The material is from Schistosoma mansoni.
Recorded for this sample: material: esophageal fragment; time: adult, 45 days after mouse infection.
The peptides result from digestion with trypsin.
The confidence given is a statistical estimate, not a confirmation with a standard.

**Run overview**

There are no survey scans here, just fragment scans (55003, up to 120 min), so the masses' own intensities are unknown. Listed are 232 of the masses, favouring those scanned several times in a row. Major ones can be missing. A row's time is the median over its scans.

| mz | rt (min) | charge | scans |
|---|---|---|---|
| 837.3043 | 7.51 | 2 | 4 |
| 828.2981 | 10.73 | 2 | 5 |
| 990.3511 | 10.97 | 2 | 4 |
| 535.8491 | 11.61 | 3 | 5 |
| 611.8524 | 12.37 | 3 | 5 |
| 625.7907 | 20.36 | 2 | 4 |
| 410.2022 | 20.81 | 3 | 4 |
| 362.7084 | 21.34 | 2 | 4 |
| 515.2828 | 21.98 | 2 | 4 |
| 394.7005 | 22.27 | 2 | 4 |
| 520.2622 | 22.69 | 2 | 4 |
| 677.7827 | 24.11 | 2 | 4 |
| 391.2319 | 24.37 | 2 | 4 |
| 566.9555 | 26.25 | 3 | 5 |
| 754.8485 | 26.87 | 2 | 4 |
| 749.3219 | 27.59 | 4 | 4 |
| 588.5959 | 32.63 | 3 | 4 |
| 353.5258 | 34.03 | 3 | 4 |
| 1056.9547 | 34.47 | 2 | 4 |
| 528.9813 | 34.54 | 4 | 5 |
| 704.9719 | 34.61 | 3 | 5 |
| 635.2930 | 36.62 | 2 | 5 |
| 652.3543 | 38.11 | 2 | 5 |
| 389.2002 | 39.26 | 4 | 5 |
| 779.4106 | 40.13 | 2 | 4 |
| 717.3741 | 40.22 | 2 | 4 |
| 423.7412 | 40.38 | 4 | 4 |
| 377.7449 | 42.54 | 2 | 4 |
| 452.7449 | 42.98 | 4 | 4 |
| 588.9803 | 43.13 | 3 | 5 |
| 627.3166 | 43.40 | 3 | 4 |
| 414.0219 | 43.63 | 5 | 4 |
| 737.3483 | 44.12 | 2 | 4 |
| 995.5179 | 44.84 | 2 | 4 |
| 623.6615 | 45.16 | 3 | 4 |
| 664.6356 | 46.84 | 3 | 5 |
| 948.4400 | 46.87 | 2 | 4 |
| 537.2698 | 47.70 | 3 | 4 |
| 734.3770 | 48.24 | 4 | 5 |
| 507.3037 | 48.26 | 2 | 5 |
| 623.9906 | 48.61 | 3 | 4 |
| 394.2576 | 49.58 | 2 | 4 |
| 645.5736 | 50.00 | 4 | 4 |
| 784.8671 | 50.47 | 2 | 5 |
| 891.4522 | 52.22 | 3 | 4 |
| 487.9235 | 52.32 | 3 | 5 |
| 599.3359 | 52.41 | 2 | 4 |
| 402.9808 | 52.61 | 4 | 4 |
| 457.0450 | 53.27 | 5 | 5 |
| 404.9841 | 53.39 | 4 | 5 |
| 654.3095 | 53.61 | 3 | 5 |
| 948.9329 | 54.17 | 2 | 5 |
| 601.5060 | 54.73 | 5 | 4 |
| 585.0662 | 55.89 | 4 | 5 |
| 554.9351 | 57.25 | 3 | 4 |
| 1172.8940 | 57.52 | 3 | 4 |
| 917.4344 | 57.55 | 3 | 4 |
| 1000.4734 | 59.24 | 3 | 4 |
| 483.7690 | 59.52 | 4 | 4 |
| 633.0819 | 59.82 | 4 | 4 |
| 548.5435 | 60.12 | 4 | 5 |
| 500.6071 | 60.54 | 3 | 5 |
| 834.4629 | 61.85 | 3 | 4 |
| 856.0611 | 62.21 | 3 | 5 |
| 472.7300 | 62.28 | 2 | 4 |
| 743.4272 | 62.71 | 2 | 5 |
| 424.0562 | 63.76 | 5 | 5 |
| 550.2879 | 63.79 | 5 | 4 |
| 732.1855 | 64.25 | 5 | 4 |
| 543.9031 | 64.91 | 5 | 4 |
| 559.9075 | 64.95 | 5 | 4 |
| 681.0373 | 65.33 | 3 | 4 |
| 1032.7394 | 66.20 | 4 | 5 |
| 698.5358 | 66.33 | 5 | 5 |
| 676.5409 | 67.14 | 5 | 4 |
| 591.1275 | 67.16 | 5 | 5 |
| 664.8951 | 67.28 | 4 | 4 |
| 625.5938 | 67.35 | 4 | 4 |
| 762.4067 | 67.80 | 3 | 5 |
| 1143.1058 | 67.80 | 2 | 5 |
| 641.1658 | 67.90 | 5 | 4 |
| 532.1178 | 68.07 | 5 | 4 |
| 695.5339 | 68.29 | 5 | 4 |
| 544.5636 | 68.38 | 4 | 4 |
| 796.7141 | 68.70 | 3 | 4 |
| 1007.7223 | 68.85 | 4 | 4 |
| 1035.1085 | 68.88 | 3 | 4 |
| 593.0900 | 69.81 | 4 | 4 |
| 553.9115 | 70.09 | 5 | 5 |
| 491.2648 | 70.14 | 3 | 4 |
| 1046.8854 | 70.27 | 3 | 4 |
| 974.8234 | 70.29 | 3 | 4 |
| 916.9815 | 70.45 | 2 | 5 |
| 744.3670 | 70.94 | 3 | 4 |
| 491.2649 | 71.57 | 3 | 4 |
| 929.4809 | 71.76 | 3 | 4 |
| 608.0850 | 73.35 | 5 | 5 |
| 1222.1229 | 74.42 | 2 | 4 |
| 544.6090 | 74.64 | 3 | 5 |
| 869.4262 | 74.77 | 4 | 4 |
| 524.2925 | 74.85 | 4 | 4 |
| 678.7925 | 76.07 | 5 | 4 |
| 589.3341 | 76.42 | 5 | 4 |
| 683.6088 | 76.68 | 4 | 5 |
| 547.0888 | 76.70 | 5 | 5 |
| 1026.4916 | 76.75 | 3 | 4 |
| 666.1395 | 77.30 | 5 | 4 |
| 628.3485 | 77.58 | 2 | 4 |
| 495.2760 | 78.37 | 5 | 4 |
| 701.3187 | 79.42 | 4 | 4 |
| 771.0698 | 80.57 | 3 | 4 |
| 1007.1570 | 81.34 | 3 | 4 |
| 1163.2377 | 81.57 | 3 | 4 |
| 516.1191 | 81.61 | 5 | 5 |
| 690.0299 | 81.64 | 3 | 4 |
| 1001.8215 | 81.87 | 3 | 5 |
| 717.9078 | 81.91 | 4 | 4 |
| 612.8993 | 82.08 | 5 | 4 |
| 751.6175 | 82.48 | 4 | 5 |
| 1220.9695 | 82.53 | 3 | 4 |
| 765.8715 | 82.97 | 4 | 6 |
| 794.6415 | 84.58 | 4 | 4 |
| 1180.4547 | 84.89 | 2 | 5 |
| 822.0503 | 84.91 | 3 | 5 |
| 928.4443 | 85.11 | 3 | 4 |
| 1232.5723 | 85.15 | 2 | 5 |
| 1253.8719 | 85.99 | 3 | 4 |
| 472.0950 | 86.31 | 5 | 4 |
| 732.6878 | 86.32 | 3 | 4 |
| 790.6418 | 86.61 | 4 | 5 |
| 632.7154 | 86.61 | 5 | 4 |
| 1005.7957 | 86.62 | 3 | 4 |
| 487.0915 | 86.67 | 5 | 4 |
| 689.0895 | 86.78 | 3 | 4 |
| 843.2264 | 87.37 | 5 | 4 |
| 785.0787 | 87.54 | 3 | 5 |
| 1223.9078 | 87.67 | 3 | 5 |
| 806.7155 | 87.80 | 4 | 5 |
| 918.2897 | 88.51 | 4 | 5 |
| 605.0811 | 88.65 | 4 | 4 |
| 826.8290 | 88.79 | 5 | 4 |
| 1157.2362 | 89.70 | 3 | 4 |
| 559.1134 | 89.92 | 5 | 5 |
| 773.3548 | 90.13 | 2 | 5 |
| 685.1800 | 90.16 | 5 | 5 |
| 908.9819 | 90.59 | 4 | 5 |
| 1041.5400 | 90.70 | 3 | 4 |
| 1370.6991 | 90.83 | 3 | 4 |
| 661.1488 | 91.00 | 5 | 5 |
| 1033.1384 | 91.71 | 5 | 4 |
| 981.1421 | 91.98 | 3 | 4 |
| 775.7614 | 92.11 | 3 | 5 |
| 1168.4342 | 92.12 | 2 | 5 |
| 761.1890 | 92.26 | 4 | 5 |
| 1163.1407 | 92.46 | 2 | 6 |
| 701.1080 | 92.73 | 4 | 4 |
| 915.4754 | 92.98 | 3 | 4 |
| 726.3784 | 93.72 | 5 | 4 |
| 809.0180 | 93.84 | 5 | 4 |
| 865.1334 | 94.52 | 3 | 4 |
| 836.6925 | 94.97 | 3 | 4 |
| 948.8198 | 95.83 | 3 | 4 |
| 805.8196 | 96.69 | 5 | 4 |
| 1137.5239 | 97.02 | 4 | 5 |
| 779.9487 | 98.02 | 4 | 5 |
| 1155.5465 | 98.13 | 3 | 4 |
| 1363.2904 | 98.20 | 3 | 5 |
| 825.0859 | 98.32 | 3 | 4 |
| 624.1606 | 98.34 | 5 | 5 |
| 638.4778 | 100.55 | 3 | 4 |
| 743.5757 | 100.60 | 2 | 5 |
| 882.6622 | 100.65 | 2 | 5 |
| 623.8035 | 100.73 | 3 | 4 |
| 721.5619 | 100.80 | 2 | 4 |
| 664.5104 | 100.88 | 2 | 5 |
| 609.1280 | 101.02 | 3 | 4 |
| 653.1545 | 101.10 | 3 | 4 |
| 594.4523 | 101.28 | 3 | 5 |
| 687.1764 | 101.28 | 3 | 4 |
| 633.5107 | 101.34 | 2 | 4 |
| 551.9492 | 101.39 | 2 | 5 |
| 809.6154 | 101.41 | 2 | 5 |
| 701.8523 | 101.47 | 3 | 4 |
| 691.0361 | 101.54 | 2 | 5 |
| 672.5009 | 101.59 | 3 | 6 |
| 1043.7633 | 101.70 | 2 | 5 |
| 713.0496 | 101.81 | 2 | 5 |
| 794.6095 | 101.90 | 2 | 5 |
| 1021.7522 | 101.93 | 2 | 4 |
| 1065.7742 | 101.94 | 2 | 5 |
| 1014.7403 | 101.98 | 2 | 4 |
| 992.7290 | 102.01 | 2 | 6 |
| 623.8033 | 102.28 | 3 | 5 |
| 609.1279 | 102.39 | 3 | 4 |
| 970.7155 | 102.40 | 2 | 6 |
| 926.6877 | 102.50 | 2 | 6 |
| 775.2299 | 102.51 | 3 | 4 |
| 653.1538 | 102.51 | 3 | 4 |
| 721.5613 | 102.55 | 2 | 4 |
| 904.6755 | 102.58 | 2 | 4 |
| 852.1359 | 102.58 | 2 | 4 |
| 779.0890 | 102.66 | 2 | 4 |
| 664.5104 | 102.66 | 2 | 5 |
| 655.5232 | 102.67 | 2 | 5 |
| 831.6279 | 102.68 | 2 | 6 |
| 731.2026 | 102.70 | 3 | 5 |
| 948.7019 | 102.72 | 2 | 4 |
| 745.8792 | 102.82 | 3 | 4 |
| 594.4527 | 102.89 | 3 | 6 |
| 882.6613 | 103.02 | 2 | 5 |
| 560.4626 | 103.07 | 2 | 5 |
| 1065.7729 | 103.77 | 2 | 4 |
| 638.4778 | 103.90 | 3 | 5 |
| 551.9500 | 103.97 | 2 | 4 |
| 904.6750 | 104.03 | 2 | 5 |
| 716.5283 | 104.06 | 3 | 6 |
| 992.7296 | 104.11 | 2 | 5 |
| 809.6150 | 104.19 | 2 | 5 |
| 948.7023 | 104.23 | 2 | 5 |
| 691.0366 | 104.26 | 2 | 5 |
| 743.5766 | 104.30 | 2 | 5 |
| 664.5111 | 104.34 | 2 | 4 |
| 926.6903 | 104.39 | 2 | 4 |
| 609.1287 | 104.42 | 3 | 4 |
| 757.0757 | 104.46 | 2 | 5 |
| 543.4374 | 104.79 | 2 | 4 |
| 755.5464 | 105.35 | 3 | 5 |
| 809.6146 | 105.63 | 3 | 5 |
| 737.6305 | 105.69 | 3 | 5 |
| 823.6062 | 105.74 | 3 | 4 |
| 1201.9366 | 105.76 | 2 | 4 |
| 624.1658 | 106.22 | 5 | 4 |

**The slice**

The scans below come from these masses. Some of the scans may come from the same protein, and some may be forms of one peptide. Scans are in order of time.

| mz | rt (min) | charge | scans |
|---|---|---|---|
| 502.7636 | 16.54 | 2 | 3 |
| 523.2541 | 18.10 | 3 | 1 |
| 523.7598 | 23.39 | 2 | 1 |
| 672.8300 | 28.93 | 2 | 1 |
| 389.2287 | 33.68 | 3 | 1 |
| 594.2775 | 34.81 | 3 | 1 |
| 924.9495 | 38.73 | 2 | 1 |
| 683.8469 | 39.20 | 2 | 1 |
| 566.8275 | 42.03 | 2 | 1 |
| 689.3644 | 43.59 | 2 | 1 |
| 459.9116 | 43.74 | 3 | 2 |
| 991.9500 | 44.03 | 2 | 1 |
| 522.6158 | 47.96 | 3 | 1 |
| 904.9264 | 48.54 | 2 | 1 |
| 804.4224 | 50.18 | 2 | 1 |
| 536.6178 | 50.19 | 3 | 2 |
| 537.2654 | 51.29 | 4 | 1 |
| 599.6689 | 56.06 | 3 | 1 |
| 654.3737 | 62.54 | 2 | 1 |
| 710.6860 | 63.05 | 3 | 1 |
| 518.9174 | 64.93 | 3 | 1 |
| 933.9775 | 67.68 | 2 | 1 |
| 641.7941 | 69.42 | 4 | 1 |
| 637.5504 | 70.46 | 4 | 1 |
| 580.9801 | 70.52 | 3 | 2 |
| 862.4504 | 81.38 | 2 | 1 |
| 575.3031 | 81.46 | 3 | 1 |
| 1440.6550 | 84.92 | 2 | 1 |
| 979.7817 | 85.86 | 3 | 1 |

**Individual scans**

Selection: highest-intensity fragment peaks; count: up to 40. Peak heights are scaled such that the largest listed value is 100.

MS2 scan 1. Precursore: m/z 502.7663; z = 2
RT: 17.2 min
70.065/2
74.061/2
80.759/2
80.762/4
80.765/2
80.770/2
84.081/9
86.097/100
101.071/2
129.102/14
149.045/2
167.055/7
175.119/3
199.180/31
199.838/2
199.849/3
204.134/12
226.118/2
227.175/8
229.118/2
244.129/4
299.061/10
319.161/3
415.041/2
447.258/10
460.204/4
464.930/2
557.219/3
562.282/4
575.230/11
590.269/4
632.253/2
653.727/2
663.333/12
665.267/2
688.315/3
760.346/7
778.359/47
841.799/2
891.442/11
Annotation: 204.134 (y2 +GK), 319.161 (y3 +D), 447.258 (y4 +K), 562.282 (y5 +D), 663.333 (y6 +T), 778.359 (y7 +D), 891.442 (y8 +L), 227.175 (b2 +IL), 129.102 (y1-H2O), 760.346 (y7-H2O), 199.180 (a2), 229.118 (int(LD)), 244.129 (int(DK)), 460.204 (int(DTDK)), 74.061 (immonium T), 84.081 (immonium K-NH3), 86.097 (immonium L/I)
Proposed peptide: ILDTDKDGK
Confidence: 0.99

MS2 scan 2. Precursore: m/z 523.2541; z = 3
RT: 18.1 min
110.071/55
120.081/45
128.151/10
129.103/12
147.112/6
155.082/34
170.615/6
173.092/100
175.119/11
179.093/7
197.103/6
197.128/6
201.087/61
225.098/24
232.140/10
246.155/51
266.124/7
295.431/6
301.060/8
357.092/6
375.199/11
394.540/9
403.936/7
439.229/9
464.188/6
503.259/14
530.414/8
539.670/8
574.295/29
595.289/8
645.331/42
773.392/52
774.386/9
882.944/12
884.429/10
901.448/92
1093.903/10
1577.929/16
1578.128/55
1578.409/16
Annotation: 175.119 (y1 +R), 246.155 (y2 +A), 375.199 (y3 +E), 503.259 (y4 +Q), 574.295 (y5 +A), 645.331 (y6 +A), 773.392 (y7 +Q), 901.448 (y8 +Q), 201.087 (b2 +AE), 884.429 (y8-NH3), 173.092 (a2), 197.103 (int(SH-CO)), 225.098 (int(SH)), 266.124 (int(HQ)), 110.071 (immonium H)
Proposed peptide: AEIESHQQAAQEAR
Confidence: 0.99

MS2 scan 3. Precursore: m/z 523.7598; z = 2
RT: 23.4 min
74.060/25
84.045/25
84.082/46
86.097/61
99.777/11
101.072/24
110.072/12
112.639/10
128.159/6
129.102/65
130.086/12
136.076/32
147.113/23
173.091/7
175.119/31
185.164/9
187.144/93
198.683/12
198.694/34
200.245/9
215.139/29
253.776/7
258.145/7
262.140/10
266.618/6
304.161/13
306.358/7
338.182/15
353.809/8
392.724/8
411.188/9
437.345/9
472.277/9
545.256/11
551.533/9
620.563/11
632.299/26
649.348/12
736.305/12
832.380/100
Annotation: 175.119 (y1 +R), 304.161 (y2 +E), 632.299 (y5 +QAE), 832.380 (y7 +AE), 215.139 (b2 +TL), 74.060 (a1), 187.144 (a2), 84.045 (immonium E-H2O), 86.097 (immonium L/I), 101.072 (immonium Q)
Proposed peptide: TLAEQAEER
Confidence: 0.95

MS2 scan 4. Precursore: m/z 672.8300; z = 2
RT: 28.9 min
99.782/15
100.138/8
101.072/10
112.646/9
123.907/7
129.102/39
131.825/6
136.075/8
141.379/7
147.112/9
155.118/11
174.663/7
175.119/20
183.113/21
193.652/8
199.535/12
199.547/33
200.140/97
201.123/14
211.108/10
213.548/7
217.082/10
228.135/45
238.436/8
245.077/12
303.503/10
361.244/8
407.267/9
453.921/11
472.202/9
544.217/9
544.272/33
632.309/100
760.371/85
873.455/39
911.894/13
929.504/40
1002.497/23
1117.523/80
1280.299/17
Annotation: 175.119 (y1 +R), 632.309 (y5), 760.371 (y6 +Q), 873.455 (y7 +L), 1002.497 (y8 +E), 1117.523 (y9 +D), 228.135 (b2 +NL), 472.202 (b4 +DE), 211.108 (b2-NH3), 200.140 (a2), 217.082 (int(DE-CO)), 245.077 (int(DE)), 101.072 (immonium Q)
Proposed peptide: NLDELQSQNQR
Confidence: 0.99

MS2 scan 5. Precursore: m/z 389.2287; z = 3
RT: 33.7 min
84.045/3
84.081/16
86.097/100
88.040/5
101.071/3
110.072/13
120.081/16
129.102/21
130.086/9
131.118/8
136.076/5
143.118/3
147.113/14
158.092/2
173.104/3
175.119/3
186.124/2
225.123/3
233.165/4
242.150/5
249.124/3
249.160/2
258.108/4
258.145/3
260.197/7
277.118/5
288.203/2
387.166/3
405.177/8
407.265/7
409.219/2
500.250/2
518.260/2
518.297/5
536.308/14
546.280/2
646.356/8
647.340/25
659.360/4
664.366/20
Annotation: no assignments
Proposed peptide: no confident match

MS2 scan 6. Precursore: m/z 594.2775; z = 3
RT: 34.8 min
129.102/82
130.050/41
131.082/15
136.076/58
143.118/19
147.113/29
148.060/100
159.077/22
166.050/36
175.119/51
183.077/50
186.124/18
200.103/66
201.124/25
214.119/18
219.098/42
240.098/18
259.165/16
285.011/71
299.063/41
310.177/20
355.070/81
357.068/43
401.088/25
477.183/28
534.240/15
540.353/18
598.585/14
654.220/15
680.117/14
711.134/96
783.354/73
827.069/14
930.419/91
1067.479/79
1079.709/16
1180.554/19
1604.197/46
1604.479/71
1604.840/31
Annotation: 147.113 (y1 +K), 310.177 (y2 +Y), 783.354 (y6), 930.419 (y7 +F), 1067.479 (y8 +H), 534.240 (y8++), 1180.554 (y9 +L), 200.103 (b2 +AQ), 129.102 (y1-H2O), 183.077 (b2-NH3), 136.076 (immonium Y)
Proposed peptide: AQENSALHFSEEQYK
Confidence: 0.99

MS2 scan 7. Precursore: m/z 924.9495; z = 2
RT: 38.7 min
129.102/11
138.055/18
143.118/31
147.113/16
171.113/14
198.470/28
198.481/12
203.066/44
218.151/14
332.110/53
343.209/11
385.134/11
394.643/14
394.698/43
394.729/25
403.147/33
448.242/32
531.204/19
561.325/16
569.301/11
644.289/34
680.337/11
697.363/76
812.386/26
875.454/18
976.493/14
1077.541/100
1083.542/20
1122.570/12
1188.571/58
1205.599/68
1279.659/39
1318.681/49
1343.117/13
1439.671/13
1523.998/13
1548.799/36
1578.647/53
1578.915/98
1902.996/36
Annotation: 147.113 (y1 +K), 218.151 (y2 +A), 448.242 (y4 +TE), 561.325 (y5 +L), 875.454 (y8 +NEA), 976.493 (y9 +T), 1077.541 (y10 +T), 1205.599 (y11 +Q), 1318.681 (y12 +L), 203.066 (b2 +SD), 332.110 (b3 +E), 403.147 (b4 +A), 531.204 (b5 +Q), 644.289 (b6 +L), 129.102 (y1-H2O), 1188.571 (y11-NH3), 385.134 (b4-H2O)
Proposed peptide: SDEAQLQTTNEALTEAK
Confidence: 0.99
Probably mixed in: AVNDEGPGEPTRPTAPVTAVDQPEAPR, charge 3, m/z 924.46; its peaks: 171.113 (b2), 343.209 (y3), 569.301 (y5), 697.363 (y6), 812.386 (y7), 1083.542 (y10), 1279.659 (y12), 1548.799 (y15), 1902.996 (y18)

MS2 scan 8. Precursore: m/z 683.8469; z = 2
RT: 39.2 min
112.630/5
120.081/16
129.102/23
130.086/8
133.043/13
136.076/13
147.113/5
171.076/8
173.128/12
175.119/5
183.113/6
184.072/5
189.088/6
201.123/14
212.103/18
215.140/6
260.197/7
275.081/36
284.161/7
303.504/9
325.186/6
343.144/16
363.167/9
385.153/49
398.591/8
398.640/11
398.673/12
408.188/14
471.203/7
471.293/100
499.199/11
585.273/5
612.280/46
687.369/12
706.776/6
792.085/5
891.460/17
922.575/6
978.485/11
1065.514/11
Annotation: 147.113 (y1 +K), 260.197 (y2 +L), 471.293 (y4 +PN), 687.369 (y6 +TD), 891.460 (y8 +GF), 978.485 (y9 +S), 1065.514 (y10 +S), 201.123 (b2 +IS), 129.102 (y1-H2O), 130.086 (y1-NH3), 183.113 (b2-H2O), 284.161 (b3-H2O), 173.128 (a2), 325.186 (int(PNL)), 120.081 (immonium F)
Proposed peptide: ISTSSGFTDPNLK
Confidence: 0.99

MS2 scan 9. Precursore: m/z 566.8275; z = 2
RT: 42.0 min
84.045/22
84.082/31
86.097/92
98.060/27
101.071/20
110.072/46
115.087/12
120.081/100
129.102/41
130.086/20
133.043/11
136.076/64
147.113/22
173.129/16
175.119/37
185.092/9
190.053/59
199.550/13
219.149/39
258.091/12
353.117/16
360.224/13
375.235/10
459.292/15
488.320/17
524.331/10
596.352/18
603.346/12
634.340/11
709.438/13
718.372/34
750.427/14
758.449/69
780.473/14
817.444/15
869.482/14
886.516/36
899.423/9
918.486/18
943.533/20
Annotation: 175.119 (y1 +R), 488.320 (y4 +TVL), 758.449 (y7 +GNV), 886.516 (y8 +Q), 869.482 (y8-NH3), 219.149 (a2), 84.045 (immonium Q-NH3), 86.097 (immonium L/I), 101.071 (immonium Q), 120.081 (immonium F)
Proposed peptide: VFQGNVTVLR
Confidence: 0.90

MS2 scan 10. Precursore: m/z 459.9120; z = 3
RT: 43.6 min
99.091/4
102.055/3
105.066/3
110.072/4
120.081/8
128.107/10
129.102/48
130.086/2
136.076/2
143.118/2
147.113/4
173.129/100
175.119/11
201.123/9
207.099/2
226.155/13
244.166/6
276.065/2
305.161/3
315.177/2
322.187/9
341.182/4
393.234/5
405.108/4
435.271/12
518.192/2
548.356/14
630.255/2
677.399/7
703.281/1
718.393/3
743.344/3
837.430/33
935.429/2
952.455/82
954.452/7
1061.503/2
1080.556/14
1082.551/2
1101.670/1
Annotation: 175.119 (y1 +R), 322.187 (y2 +F), 435.271 (y3 +I), 548.356 (y4 +L), 677.399 (y5 +E), 837.430 (y6 +C[+57.0215]), 952.455 (y7 +D), 1080.556 (y8 +K), 201.123 (b2 +SI), 305.161 (y2-NH3), 935.429 (y7-NH3), 173.129 (a2), 226.155 (int(PK)), 276.065 (int(DC[+57.0215])), 341.182 (int(PKD)), 405.108 (int(DC[+57.0215]E)), 518.192 (int(DC[+57.0215]EL)), 630.255 (int(PKDC[+57.0215]E)), 743.344 (int(PKDC[+57.0215]EL)), 102.055 (immonium E), 120.081 (immonium F)
Proposed peptide: SIPKDC[+57.0215]ELIFR
Confidence: 0.99

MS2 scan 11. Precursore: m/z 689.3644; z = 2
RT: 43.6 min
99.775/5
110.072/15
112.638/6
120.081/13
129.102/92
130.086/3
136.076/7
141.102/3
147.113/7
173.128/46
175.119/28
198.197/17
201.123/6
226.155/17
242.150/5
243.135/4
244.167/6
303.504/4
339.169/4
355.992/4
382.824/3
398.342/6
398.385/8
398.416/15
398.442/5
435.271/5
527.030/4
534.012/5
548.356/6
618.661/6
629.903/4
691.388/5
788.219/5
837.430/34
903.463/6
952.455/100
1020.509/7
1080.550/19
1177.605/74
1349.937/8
The same neutral mass as scan 10, in a different charge state and at about the same time. Recurring here: scan 10's b2, y1, y3, y4, y6, y7 and y8.
Annotation: 175.119 (y1 +R), 435.271 (y3 +IF), 548.356 (y4 +L), 837.430 (y6 +C[+57.0215]E), 952.455 (y7 +D), 1080.550 (y8 +K), 1177.605 (y9 +P), 201.123 (b2 +SI), 173.128 (a2), 226.155 (int(PK)), 243.135 (int(EL)), 120.081 (immonium F)
Proposed peptide: SIPKDC[+57.0215]ELIFR
Confidence: 0.99

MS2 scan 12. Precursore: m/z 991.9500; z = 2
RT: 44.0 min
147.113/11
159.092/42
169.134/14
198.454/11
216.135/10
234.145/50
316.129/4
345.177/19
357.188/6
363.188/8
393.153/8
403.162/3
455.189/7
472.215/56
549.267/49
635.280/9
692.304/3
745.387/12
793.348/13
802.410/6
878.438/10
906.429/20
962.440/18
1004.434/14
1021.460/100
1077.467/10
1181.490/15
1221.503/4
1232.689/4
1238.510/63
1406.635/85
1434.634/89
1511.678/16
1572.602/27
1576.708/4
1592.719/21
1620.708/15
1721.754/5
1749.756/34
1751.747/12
Annotation: 147.113 (y1 +K), 234.145 (y2 +S), 363.188 (y3 +E), 549.267 (y4 +W), 745.387 (y6 +PV), 802.410 (y7 +G), 962.440 (y8 +C[+57.0215]), 1077.467 (y9 +D), 1511.678 (y13), 357.188 (b3 +RAE), 472.215 (b4 +D), 635.280 (b5 +Y), 692.304 (b6 +G), 793.348 (b7 +T), 906.429 (b8 +I), 1021.460 (b9 +D), 1181.490 (b10 +C[+57.0215]), 1238.510 (b11 +G), 1434.634 (b13 +PV), 1620.708 (b14 +W), 1749.756 (b15 +E), 216.135 (y2-H2O), 345.177 (y3-H2O), 455.189 (b4-NH3), 1004.434 (b9-NH3), 878.438 (a8), 1406.635 (a13), 1592.719 (a14), 1721.754 (a15), 316.129 (int(WE)), 403.162 (int(WES)), 159.092 (immonium W)
Proposed peptide: RAEDYGTIDC[+57.0215]GPVWESK
Confidence: 0.99

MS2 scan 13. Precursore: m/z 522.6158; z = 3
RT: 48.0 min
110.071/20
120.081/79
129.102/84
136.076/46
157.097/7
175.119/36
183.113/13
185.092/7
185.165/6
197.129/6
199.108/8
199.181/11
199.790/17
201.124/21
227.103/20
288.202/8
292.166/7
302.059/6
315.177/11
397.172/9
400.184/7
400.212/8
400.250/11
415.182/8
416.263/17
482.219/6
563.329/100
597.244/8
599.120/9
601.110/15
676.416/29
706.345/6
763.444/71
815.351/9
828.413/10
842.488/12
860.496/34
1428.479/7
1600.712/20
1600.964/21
Annotation: 175.119 (y1 +R), 288.202 (y2 +L), 416.263 (y3 +Q), 563.329 (y4 +F), 676.416 (y5 +I), 763.444 (y6 +S), 860.496 (y7 +P), 292.166 (b2 +YK), 706.345 (b6), 842.488 (y7-H2O), 157.097 (int(PS-CO)), 183.113 (int(SI-H2O)), 185.092 (int(PS)), 199.108 (int(TP)), 201.124 (int(SI)), 227.103 (int(PE)), 415.182 (int(PEST)), 120.081 (immonium F), 136.076 (immonium Y)
Proposed peptide: YKPESTPSIFQLR
Confidence: 0.99

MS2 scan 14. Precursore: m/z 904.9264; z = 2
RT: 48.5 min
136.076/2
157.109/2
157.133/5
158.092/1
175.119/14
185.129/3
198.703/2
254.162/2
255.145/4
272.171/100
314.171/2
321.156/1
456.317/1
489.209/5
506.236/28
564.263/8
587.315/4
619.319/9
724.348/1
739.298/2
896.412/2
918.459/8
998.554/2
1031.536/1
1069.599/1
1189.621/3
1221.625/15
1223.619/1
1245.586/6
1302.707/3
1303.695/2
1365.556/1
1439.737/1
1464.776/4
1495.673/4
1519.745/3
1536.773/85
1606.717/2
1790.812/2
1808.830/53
Annotation: 175.119 (y1 +R), 1245.586 (y11), 1495.673 (y13 +ID[+21.9819]), 185.129 (b2 +AI), 314.171 (b3 +E), 564.263 (b5 +ID[+21.9819]), 157.109 (y1-H2O), 158.092 (y1-NH3), 321.156 (y2-NH3), 1365.556 (y12-NH3), 1606.717 (y14-H2O), 157.133 (a2), 896.412 (parent-NH3++), 1808.830 (parent), 136.076 (immonium Y)
Proposed peptide: AIEIDNSGYISQASYR and a sodium ion in place of a proton (+21.982 Da), position not fixed by the fragments
Confidence: 0.40
Alternative assignments: something unlisted (0.60)

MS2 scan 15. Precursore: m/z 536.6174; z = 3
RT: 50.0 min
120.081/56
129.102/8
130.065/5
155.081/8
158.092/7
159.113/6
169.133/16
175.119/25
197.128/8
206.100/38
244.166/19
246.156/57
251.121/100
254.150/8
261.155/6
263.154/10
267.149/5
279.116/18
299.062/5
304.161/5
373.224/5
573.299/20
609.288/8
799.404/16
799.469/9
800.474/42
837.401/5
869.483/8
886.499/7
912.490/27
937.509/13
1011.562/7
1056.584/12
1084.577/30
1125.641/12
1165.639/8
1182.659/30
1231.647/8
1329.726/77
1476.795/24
Annotation: 175.119 (y1 +R), 246.156 (y2 +A), 573.299 (y5 +PTE), 1125.641 (y10), 1182.659 (y11 +G), 1329.726 (y12 +F), 1476.795 (y13 +F), 279.116 (b2 +MF), 158.092 (y1-NH3), 799.404 (y7-NH3), 912.490 (y8-NH3), 1011.562 (y9-NH3), 1165.639 (y11-NH3), 251.121 (a2), 155.081 (int(GP)), 169.133 (int(PV-CO)), 197.128 (int(PV)), 254.150 (int(GPV)), 120.081 (immonium F)
Proposed peptide: MFFGPVISRPTEAR
Confidence: 0.99

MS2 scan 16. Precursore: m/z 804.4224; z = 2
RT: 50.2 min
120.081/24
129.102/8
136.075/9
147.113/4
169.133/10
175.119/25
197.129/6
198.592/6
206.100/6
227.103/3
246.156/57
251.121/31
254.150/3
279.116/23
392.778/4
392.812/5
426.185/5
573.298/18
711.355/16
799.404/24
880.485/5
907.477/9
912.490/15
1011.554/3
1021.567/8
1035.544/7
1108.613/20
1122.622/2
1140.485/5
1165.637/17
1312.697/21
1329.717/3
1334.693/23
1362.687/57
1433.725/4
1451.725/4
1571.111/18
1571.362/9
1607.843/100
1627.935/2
The same neutral mass as scan 15, in a different charge state and at about the same time. Recurring here: scan 15's b2, y1, y2, y5 and y12.
Annotation: 175.119 (y1 +R), 246.156 (y2 +A), 573.298 (y5 +PTE), 1329.717 (y12), 279.116 (b2 +MF), 426.185 (b3 +F), 1035.544 (b9), 1362.687 (b12 +PTE), 1433.725 (b13 +A), 799.404 (y7-NH3), 912.490 (y8-NH3), 1011.554 (y9-NH3), 1108.613 (y10-NH3), 1165.637 (y11-NH3), 1312.697 (y12-NH3), 251.121 (a2), 1334.693 (a12), 1607.843 (parent), 169.133 (int(PV-CO)), 197.129 (int(PV)), 254.150 (int(GPV)), 120.081 (immonium F)
Proposed peptide: MFFGPVISRPTEAR
Confidence: 0.90

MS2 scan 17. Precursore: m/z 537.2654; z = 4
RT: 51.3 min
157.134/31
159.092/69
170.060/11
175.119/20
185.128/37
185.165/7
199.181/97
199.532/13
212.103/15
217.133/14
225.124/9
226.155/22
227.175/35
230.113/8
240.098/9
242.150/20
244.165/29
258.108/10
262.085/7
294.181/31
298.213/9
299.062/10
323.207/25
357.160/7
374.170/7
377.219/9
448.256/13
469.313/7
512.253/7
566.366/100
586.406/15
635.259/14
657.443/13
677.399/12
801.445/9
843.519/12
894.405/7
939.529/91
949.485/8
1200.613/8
Annotation: 294.181 (y2 +FK), 512.253 (y4 +AM[+15.9949]), 227.175 (b2 +IL), 377.219 (y3-CH4SO), 448.256 (y4-CH4SO), 199.181 (a2), 159.092 (immonium W)
Proposed peptide: ILQEAWHVGRDEAEAM[+15.9949]FK
Confidence: 0.60
Alternative assignments: something unlisted (0.40)

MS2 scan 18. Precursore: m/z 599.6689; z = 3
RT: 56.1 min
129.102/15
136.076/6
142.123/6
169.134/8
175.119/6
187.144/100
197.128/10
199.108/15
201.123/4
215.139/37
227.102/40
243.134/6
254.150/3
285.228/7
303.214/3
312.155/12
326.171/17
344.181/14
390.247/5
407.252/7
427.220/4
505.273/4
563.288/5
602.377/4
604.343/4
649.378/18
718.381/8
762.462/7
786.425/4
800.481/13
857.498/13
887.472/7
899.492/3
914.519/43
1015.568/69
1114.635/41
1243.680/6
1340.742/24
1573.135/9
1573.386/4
Annotation: 303.214 (y2 +RK), 602.377 (y4 +WI), 800.481 (y6 +PT), 857.498 (y7 +G), 914.519 (y8 +G), 1015.568 (y9 +T), 1114.635 (y10 +V), 1243.680 (y11 +E), 1340.742 (y12 +P), 215.139 (b2 +TI), 344.181 (b3 +E), 129.102 (y1-H2O), 197.128 (b2-H2O), 326.171 (b3-H2O), 187.144 (a2), 199.108 (int(PT)), 201.123 (int(VT)), 227.102 (int(PE)), 243.134 (int(IE)), 427.220 (int(PEVT))
Proposed peptide: TIELPEVTGGPTWIRK
Confidence: 0.99

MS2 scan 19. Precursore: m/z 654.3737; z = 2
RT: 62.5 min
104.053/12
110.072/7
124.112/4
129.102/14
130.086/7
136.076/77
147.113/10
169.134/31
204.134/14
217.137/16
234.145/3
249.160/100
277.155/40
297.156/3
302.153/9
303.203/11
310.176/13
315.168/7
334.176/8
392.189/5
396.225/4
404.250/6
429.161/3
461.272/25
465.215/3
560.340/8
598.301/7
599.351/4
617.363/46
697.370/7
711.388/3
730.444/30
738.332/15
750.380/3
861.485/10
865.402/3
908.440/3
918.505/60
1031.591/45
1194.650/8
Annotation: 147.113 (y1 +K), 204.134 (y2 +G), 303.203 (y3 +V), 404.250 (y4 +T), 461.272 (y5 +G), 560.340 (y6 +V), 617.363 (y7 +G), 730.444 (y8 +L), 861.485 (y9 +M), 918.505 (y10 +G), 1031.591 (y11 +L), 1194.650 (y12 +Y), 277.155 (b2 +IY), 129.102 (y1-H2O), 130.086 (y1-NH3), 599.351 (y7-H2O), 249.160 (a2), 302.153 (int(LGM)), 315.168 (int(GVGT)), 334.176 (int(YLG)), 465.215 (int(YLGM)), 104.053 (immonium M), 136.076 (immonium Y)
Proposed peptide: IYLGMLGVGTVGK
Confidence: 0.99

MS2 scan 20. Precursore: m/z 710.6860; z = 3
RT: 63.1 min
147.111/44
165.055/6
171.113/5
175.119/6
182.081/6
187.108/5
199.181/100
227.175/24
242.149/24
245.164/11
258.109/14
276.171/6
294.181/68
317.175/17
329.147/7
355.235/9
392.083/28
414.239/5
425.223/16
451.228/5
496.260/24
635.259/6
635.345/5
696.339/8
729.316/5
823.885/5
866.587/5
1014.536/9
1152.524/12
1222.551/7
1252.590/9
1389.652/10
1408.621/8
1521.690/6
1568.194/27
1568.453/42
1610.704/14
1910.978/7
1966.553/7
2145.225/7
Annotation: 147.111 (y1 +K), 294.181 (y2 +F), 425.223 (y3 +M), 496.260 (y4 +A), 696.339 (y6 +AE), 1252.590 (y11), 1389.652 (y12 +H), 823.885 (y14++ +AW), 227.175 (b2 +IL), 355.235 (b3 +Q), 276.171 (y2-H2O), 199.181 (a2), 242.149 (int(LQ)), 258.109 (int(QE)), 329.147 (int(QEA))
Proposed peptide: ILQEAWHVGRDEAEAMFK
Confidence: 0.99

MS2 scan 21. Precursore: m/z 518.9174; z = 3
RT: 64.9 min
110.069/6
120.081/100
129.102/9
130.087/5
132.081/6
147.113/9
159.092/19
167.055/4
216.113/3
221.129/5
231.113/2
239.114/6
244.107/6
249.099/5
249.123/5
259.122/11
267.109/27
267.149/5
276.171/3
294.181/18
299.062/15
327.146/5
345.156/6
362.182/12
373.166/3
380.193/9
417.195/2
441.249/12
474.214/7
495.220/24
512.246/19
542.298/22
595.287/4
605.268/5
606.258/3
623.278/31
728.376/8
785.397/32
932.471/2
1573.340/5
Annotation: 147.113 (y1 +K), 294.181 (y2 +F), 441.249 (y3 +F), 221.129 (y3++), 542.298 (y4 +T), 728.376 (y5 +W), 785.397 (y6 +G), 932.471 (y7 +F), 267.109 (b2 +HE), 380.193 (b3 +I), 495.220 (b4 +D), 623.278 (b5 +Q), 129.102 (y1-H2O), 130.087 (y1-NH3), 276.171 (y2-H2O), 249.099 (b2-H2O), 362.182 (b3-H2O), 605.268 (b5-H2O), 606.258 (b5-NH3), 239.114 (a2), 595.287 (a5), 216.113 (int(GW-CO)), 231.113 (int(TF-H2O)), 244.107 (int(GW)), 249.123 (int(TF)), 327.146 (int(GWT-H2O)), 345.156 (int(GWT)), 110.069 (immonium H), 120.081 (immonium F), 159.092 (immonium W)
Proposed peptide: HEIDQFGWTFFK
Confidence: 0.99

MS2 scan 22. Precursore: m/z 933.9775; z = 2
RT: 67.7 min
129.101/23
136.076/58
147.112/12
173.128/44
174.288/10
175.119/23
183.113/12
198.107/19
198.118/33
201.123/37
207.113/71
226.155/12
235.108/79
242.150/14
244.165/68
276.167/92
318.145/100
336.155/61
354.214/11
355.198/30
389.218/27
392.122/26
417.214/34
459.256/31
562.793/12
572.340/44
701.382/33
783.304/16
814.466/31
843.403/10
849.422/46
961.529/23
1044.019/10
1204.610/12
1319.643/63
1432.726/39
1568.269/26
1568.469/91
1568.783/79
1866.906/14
Annotation: 147.112 (y1 +K), 244.165 (y2 +P), 459.256 (y4 +SQ), 572.340 (y5 +L), 701.382 (y6 +E), 814.466 (y7 +L), 961.529 (y8 +F), 1204.610 (y10 +NE), 1319.643 (y11 +D), 1432.726 (y12 +L), 235.108 (b2 +AY), 336.155 (b3 +T), 129.101 (y1-H2O), 226.155 (y2-H2O), 354.214 (y3-H2O), 355.198 (y3-NH3), 318.145 (b3-H2O), 417.214 (b4-H2O), 207.113 (a2), 173.128 (int(TV-CO)), 183.113 (int(TV-H2O)), 201.123 (int(TV)), 136.076 (immonium Y)
Proposed peptide: AYTVLDNEFLELSQPK
Confidence: 0.99

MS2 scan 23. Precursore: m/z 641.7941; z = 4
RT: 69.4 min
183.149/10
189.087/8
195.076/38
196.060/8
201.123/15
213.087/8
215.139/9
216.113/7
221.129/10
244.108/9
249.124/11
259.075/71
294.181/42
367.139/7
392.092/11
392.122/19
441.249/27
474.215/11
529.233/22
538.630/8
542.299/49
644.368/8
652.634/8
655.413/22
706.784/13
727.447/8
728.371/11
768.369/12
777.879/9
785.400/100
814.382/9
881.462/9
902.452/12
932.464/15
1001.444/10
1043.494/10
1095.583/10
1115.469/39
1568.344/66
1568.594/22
Compared with scan 21, this peptide measures about 1009.42 Da heavier. The peaks in common include scan 21's y2, y3, y3++, y4, y5, y6 and y7.
Annotation: 294.181 (y2 +FK), 441.249 (y3 +F), 221.129 (y3++), 542.299 (y4 +T), 728.371 (y5 +W), 785.400 (y6 +G), 932.464 (y7 +F), 777.879 (y12++), 768.369 (y6-NH3), 1043.494 (y8-NH3), 213.087 (b2-CH4SO), 259.075 (b2-H2O), 216.113 (int(GW-CO)), 244.108 (int(GW)), 249.124 (int(TF))
Proposed peptide: EM[+15.9949]IN[+0.9840]GEYRHEIDQFGWTFFK
Confidence: 0.85
Alternative assignments: something unlisted (0.15)

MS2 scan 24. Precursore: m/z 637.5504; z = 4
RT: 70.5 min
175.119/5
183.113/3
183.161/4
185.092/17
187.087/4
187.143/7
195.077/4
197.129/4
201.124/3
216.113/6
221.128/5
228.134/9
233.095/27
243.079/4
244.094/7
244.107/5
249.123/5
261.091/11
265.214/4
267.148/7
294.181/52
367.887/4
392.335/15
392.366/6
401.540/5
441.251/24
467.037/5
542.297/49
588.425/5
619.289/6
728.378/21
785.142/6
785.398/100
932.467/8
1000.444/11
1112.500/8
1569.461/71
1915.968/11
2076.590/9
Compared with scan 21, this peptide measures about 992.44 Da heavier. Shared peaks include that scan's y2, y3, y3++, y4, y5, y6 and y7.
Annotation: 294.181 (y2 +FK), 441.251 (y3 +F), 221.128 (y3++), 542.297 (y4 +T), 728.378 (y5 +W), 785.398 (y6 +G), 932.467 (y7 +F), 261.091 (b2 +EM), 243.079 (b2-H2O), 1112.500 (b9-H2O), 233.095 (a2), 216.113 (int(GW-CO)), 228.134 (int(IN)), 244.094 (int(DQ)), 244.107 (int(GW)), 249.123 (int(TF))
Proposed peptide: EMINGEYRHEIDQFGWTFFK
Confidence: 0.90

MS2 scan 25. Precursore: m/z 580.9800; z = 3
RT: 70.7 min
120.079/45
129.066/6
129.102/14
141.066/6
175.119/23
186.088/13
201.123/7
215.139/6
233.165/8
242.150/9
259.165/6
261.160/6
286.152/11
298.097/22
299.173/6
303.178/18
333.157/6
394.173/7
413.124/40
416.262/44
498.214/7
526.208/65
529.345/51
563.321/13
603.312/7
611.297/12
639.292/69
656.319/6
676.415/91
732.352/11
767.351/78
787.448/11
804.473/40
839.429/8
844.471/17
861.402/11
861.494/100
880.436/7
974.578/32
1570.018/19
Annotation: 175.119 (y1 +R), 303.178 (y2 +Q), 416.262 (y3 +I), 529.345 (y4 +L), 676.415 (y5 +F), 804.473 (y6 +Q), 861.494 (y7 +G), 974.578 (y8 +I), 298.097 (b2 +C[+57.0215]H), 413.124 (b3 +D), 526.208 (b4 +L), 639.292 (b5 +L), 767.351 (b6 +Q), 880.436 (b7 +I), 286.152 (y2-NH3), 787.448 (y6-NH3), 844.471 (y7-NH3), 498.214 (a4), 611.297 (a5), 186.088 (int(GQ)), 233.165 (int(FL-CO)), 242.150 (int(LQ)), 261.160 (int(FL)), 299.173 (int(QIG)), 333.157 (int(GQF)), 120.079 (immonium F)
Proposed peptide: C[+57.0215]HDLLQIGQFLIQR
Confidence: 0.99

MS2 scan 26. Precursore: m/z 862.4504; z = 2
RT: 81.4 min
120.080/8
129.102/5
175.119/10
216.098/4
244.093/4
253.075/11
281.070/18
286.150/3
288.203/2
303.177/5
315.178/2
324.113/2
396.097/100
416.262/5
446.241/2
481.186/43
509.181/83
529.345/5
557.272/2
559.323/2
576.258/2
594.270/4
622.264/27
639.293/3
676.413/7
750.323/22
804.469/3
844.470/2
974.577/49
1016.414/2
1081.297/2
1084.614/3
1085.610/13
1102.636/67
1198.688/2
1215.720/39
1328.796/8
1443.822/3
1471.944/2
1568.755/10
Compared with scan 25, this peptide measures about 17.03 Da lighter. The peaks in common include scan 25's y1, y2, y3, y4, y5, y6 and y8. Shifted by that mass: that scan's b2 to 281.070, b3 to 396.097, b4 to 509.181, b5 to 622.264, b6 to 750.323.
Annotation: 175.119 (y1 +R), 303.177 (y2 +Q), 416.262 (y3 +I), 529.345 (y4 +L), 676.413 (y5 +F), 804.469 (y6 +Q), 974.577 (y8 +IG), 1102.636 (y9 +Q), 1215.720 (y10 +L), 1328.796 (y11 +L), 1443.822 (y12 +D), 281.070 (b2 +C[+39.9949]H), 396.097 (b3 +D), 509.181 (b4 +L), 622.264 (b5 +L), 750.323 (b6 +Q), 286.150 (y2-NH3), 844.470 (y7-NH3), 1085.610 (y9-NH3), 1198.688 (y10-NH3), 253.075 (a2), 481.186 (a4), 594.270 (a5), 446.241 (int(IGQF)), 120.080 (immonium F)
Proposed peptide: C[+39.9949]HDLLQIGQFLIQR
Confidence: 0.75
Alternative assignments: something unlisted (0.25)

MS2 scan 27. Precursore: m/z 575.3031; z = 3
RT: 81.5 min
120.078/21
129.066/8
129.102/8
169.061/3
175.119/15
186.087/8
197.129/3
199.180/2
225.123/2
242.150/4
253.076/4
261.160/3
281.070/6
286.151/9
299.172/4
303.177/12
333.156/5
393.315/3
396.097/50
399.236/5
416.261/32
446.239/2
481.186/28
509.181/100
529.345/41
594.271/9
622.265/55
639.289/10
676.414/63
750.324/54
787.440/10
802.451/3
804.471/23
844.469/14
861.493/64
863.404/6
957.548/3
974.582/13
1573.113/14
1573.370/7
Compared with scan 25, this peptide measures about 17.03 Da lighter. The peaks in common include scan 25's y1, y2, y3, y4, y5, y6, y7 and y8. Shifted by that mass: scan 25's b2 to 281.070, b3 to 396.097, b4 to 509.181, b5 to 622.265, b6 to 750.324.
Annotation: 175.119 (y1 +R), 303.177 (y2 +Q), 416.261 (y3 +I), 529.345 (y4 +L), 676.414 (y5 +F), 804.471 (y6 +Q), 861.493 (y7 +G), 974.582 (y8 +I), 281.070 (b2 +C[+39.9949]H), 396.097 (b3 +D), 509.181 (b4 +L), 622.265 (b5 +L), 750.324 (b6 +Q), 863.404 (b7 +I), 286.151 (y2-NH3), 399.236 (y3-NH3), 787.440 (y6-NH3), 844.469 (y7-NH3), 957.548 (y8-NH3), 253.076 (a2), 481.186 (a4), 594.271 (a5), 186.087 (int(GQ)), 242.150 (int(LQ)), 261.160 (int(FL)), 299.172 (int(QIG)), 333.156 (int(GQF)), 446.239 (int(IGQF)), 120.078 (immonium F)
Proposed peptide: C[+39.9949]HDLLQIGQFLIQR
Confidence: 0.75
Alternative assignments: something unlisted (0.25)

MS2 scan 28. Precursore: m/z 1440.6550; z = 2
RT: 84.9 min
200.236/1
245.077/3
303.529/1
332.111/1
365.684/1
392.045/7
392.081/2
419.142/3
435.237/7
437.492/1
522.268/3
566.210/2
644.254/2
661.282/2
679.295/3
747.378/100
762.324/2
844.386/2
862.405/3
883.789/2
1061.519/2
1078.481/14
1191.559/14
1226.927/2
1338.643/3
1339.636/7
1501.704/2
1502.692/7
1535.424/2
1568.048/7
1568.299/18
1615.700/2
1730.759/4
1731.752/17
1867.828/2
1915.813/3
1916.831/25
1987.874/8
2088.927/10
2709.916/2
Annotation: 435.237 (y3 +PYR), 522.268 (y4 +S), 747.378 (y6 +PQ), 862.405 (y7 +D), 1078.481 (y9 +SE), 1191.559 (y10 +L), 1338.643 (y11 +F), 1501.704 (y12 +Y), 1730.759 (y14 +ND), 1916.831 (y15 +W), 1987.874 (y16 +A), 2088.927 (y17 +T), 679.295 (b6), 844.386 (y7-H2O), 661.282 (b6-H2O), 245.077 (int(DE)), 332.111 (int(SDE)), 419.142 (int(SSDE))
Proposed peptide: ISSDEFLTAWNDYFLSEDPQSPYR
Confidence: 0.99

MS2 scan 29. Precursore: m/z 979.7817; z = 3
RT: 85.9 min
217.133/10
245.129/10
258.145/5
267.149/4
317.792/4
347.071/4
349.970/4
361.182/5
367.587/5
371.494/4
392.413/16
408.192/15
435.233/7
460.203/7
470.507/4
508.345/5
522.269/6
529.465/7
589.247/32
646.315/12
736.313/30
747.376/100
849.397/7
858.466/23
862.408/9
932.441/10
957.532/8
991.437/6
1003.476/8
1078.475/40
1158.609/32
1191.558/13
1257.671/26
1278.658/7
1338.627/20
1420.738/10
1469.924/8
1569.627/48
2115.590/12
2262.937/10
Compared with scan 28, this peptide measures about 57.03 Da heavier. The peaks in common include scan 28's y3, y4, y6, y7, y9, y10 and y11. Moved by the same mass: that scan's b6 to 736.313.
Annotation: 435.233 (y3 +PYR), 522.269 (y4 +S), 747.376 (y6 +PQ), 862.408 (y7 +D), 991.437 (y8 +E), 1078.475 (y9 +S), 1191.558 (y10 +L), 1338.627 (y11 +F), 258.145 (b2 +[+57.0215]-IS), 460.203 (b4 +SD), 589.247 (b5 +E), 736.313 (b6 +F), 849.397 (b7 +L), 932.441 (b8-H2O), 1003.476 (b9-H2O)
Proposed peptide: [+57.0215]-ISSDEFLTAWNDYFLSEDPQSPYR
Confidence: 0.70
Alternative assignments: something unlisted (0.30)

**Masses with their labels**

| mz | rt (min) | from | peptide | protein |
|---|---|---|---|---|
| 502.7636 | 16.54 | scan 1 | ILDTDKDGK | EF-hand domain-containing protein (A0A5K4FCA5) |
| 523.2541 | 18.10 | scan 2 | AEIESHQQAAQEAR | Nucleoprotein TPR (A0A3Q0KR67) |
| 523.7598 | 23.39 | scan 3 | TLAEQAEER | Nucleoprotein TPR (A0A3Q0KR67) |
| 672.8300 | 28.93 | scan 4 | NLDELQSQNQR | Nucleoprotein TPR (A0A3Q0KR67) |
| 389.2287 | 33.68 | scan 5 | not assigned | - |
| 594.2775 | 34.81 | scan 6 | AQENSALHFSEEQYK | Nucleoprotein TPR (A0A3Q0KR67) |
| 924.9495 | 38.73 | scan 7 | SDEAQLQTTNEALTEAK | Nucleoprotein TPR (A0A3Q0KR67) |
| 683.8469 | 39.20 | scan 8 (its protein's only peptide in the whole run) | ISTSSGFTDPNLK | Putative fimbrin/plastin (A0A3Q0KPG5) (rests on one peptide) |
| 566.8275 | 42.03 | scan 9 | VFQGNVTVLR | Large ribosomal subunit protein bL21m (A0A5K4FF22) |
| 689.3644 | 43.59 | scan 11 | SIPKDC[+57.0215]ELIFR | EF-hand domain-containing protein (A0A5K4FCA5) |
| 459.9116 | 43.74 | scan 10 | SIPKDC[+57.0215]ELIFR | EF-hand domain-containing protein (A0A5K4FCA5) |
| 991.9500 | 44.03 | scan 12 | RAEDYGTIDC[+57.0215]GPVWESK | EF-hand domain-containing protein (A0A5K4FCA5) |
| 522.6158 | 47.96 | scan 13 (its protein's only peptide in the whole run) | YKPESTPSIFQLR | Glucose-6-phosphate 1-epimerase (A0A3Q0KU80) (rests on one peptide) |
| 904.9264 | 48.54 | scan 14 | AIEIDNSGYISQASYR with a sodium ion in place of a proton (+21.982 Da) (unlocalised) (only a guess) | EF-hand domain-containing protein (A0A5K4FCA5), if the peptide is right |
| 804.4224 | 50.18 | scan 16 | MFFGPVISRPTEAR | EF-hand domain-containing protein (A0A5K4FCA5) |
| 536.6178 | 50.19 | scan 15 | MFFGPVISRPTEAR | EF-hand domain-containing protein (A0A5K4FCA5) |
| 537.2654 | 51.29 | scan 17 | ILQEAWHVGRDEAEAM[+15.9949]FK (uncertain) | EF-hand domain-containing protein (A0A5K4FCA5), if the peptide is right |
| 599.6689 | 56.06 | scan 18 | TIELPEVTGGPTWIRK | EF-hand domain-containing protein (A0A5K4FCA5) |
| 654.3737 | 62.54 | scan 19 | IYLGMLGVGTVGK | Uncharacterized protein (A0A5K4F3V1) |
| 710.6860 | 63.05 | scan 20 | ILQEAWHVGRDEAEAMFK | EF-hand domain-containing protein (A0A5K4FCA5) |
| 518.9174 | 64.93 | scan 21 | HEIDQFGWTFFK | EF-hand domain-containing protein (A0A5K4FCA5) |
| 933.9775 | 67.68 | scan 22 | AYTVLDNEFLELSQPK | Large ribosomal subunit protein bL21m (A0A5K4FF22) |
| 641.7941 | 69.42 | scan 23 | EM[+15.9949]IN[+0.9840]GEYRHEIDQFGWTFFK | EF-hand domain-containing protein (A0A5K4FCA5) |
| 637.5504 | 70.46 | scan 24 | EMINGEYRHEIDQFGWTFFK | EF-hand domain-containing protein (A0A5K4FCA5) |
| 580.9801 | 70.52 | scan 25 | C[+57.0215]HDLLQIGQFLIQR | EF-hand domain-containing protein (A0A5K4FCA5) |
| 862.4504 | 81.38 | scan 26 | C[+39.9949]HDLLQIGQFLIQR (uncertain) | EF-hand domain-containing protein (A0A5K4FCA5), if the peptide is right |
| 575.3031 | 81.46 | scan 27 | C[+39.9949]HDLLQIGQFLIQR (uncertain) | EF-hand domain-containing protein (A0A5K4FCA5), if the peptide is right |
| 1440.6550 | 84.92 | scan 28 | ISSDEFLTAWNDYFLSEDPQSPYR | EF-hand domain-containing protein (A0A5K4FCA5) |
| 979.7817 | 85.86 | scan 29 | [+57.0215]-ISSDEFLTAWNDYFLSEDPQSPYR (uncertain) | EF-hand domain-containing protein (A0A5K4FCA5), if the peptide is right |

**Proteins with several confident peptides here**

- Scans 1, 10, 11, 12, 15, 16, 18, 20, 21, 23, 24, 25 and 28: 10 peptides of EF-hand domain-containing protein (A0A5K4FCA5). These scans cover residues 2-17, 141-151, 193-209, 227-240, 286-305 and 322-386 of its 386 residues. Scans 14, 17, 26, 27 and 29 may belong here too.
- Scans 2, 3, 4, 6 and 7: 5 peptides of Nucleoprotein TPR (A0A3Q0KR67). These scans cover residues 53-67, 583-593, 1005-1013, 1104-1117 and 1510-1526 of its 2511 residues.
- Scans 9 and 22: 2 peptides of Large ribosomal subunit protein bL21m (A0A5K4FF22). These scans cover residues 47-62 and 183-192 of its 204 residues.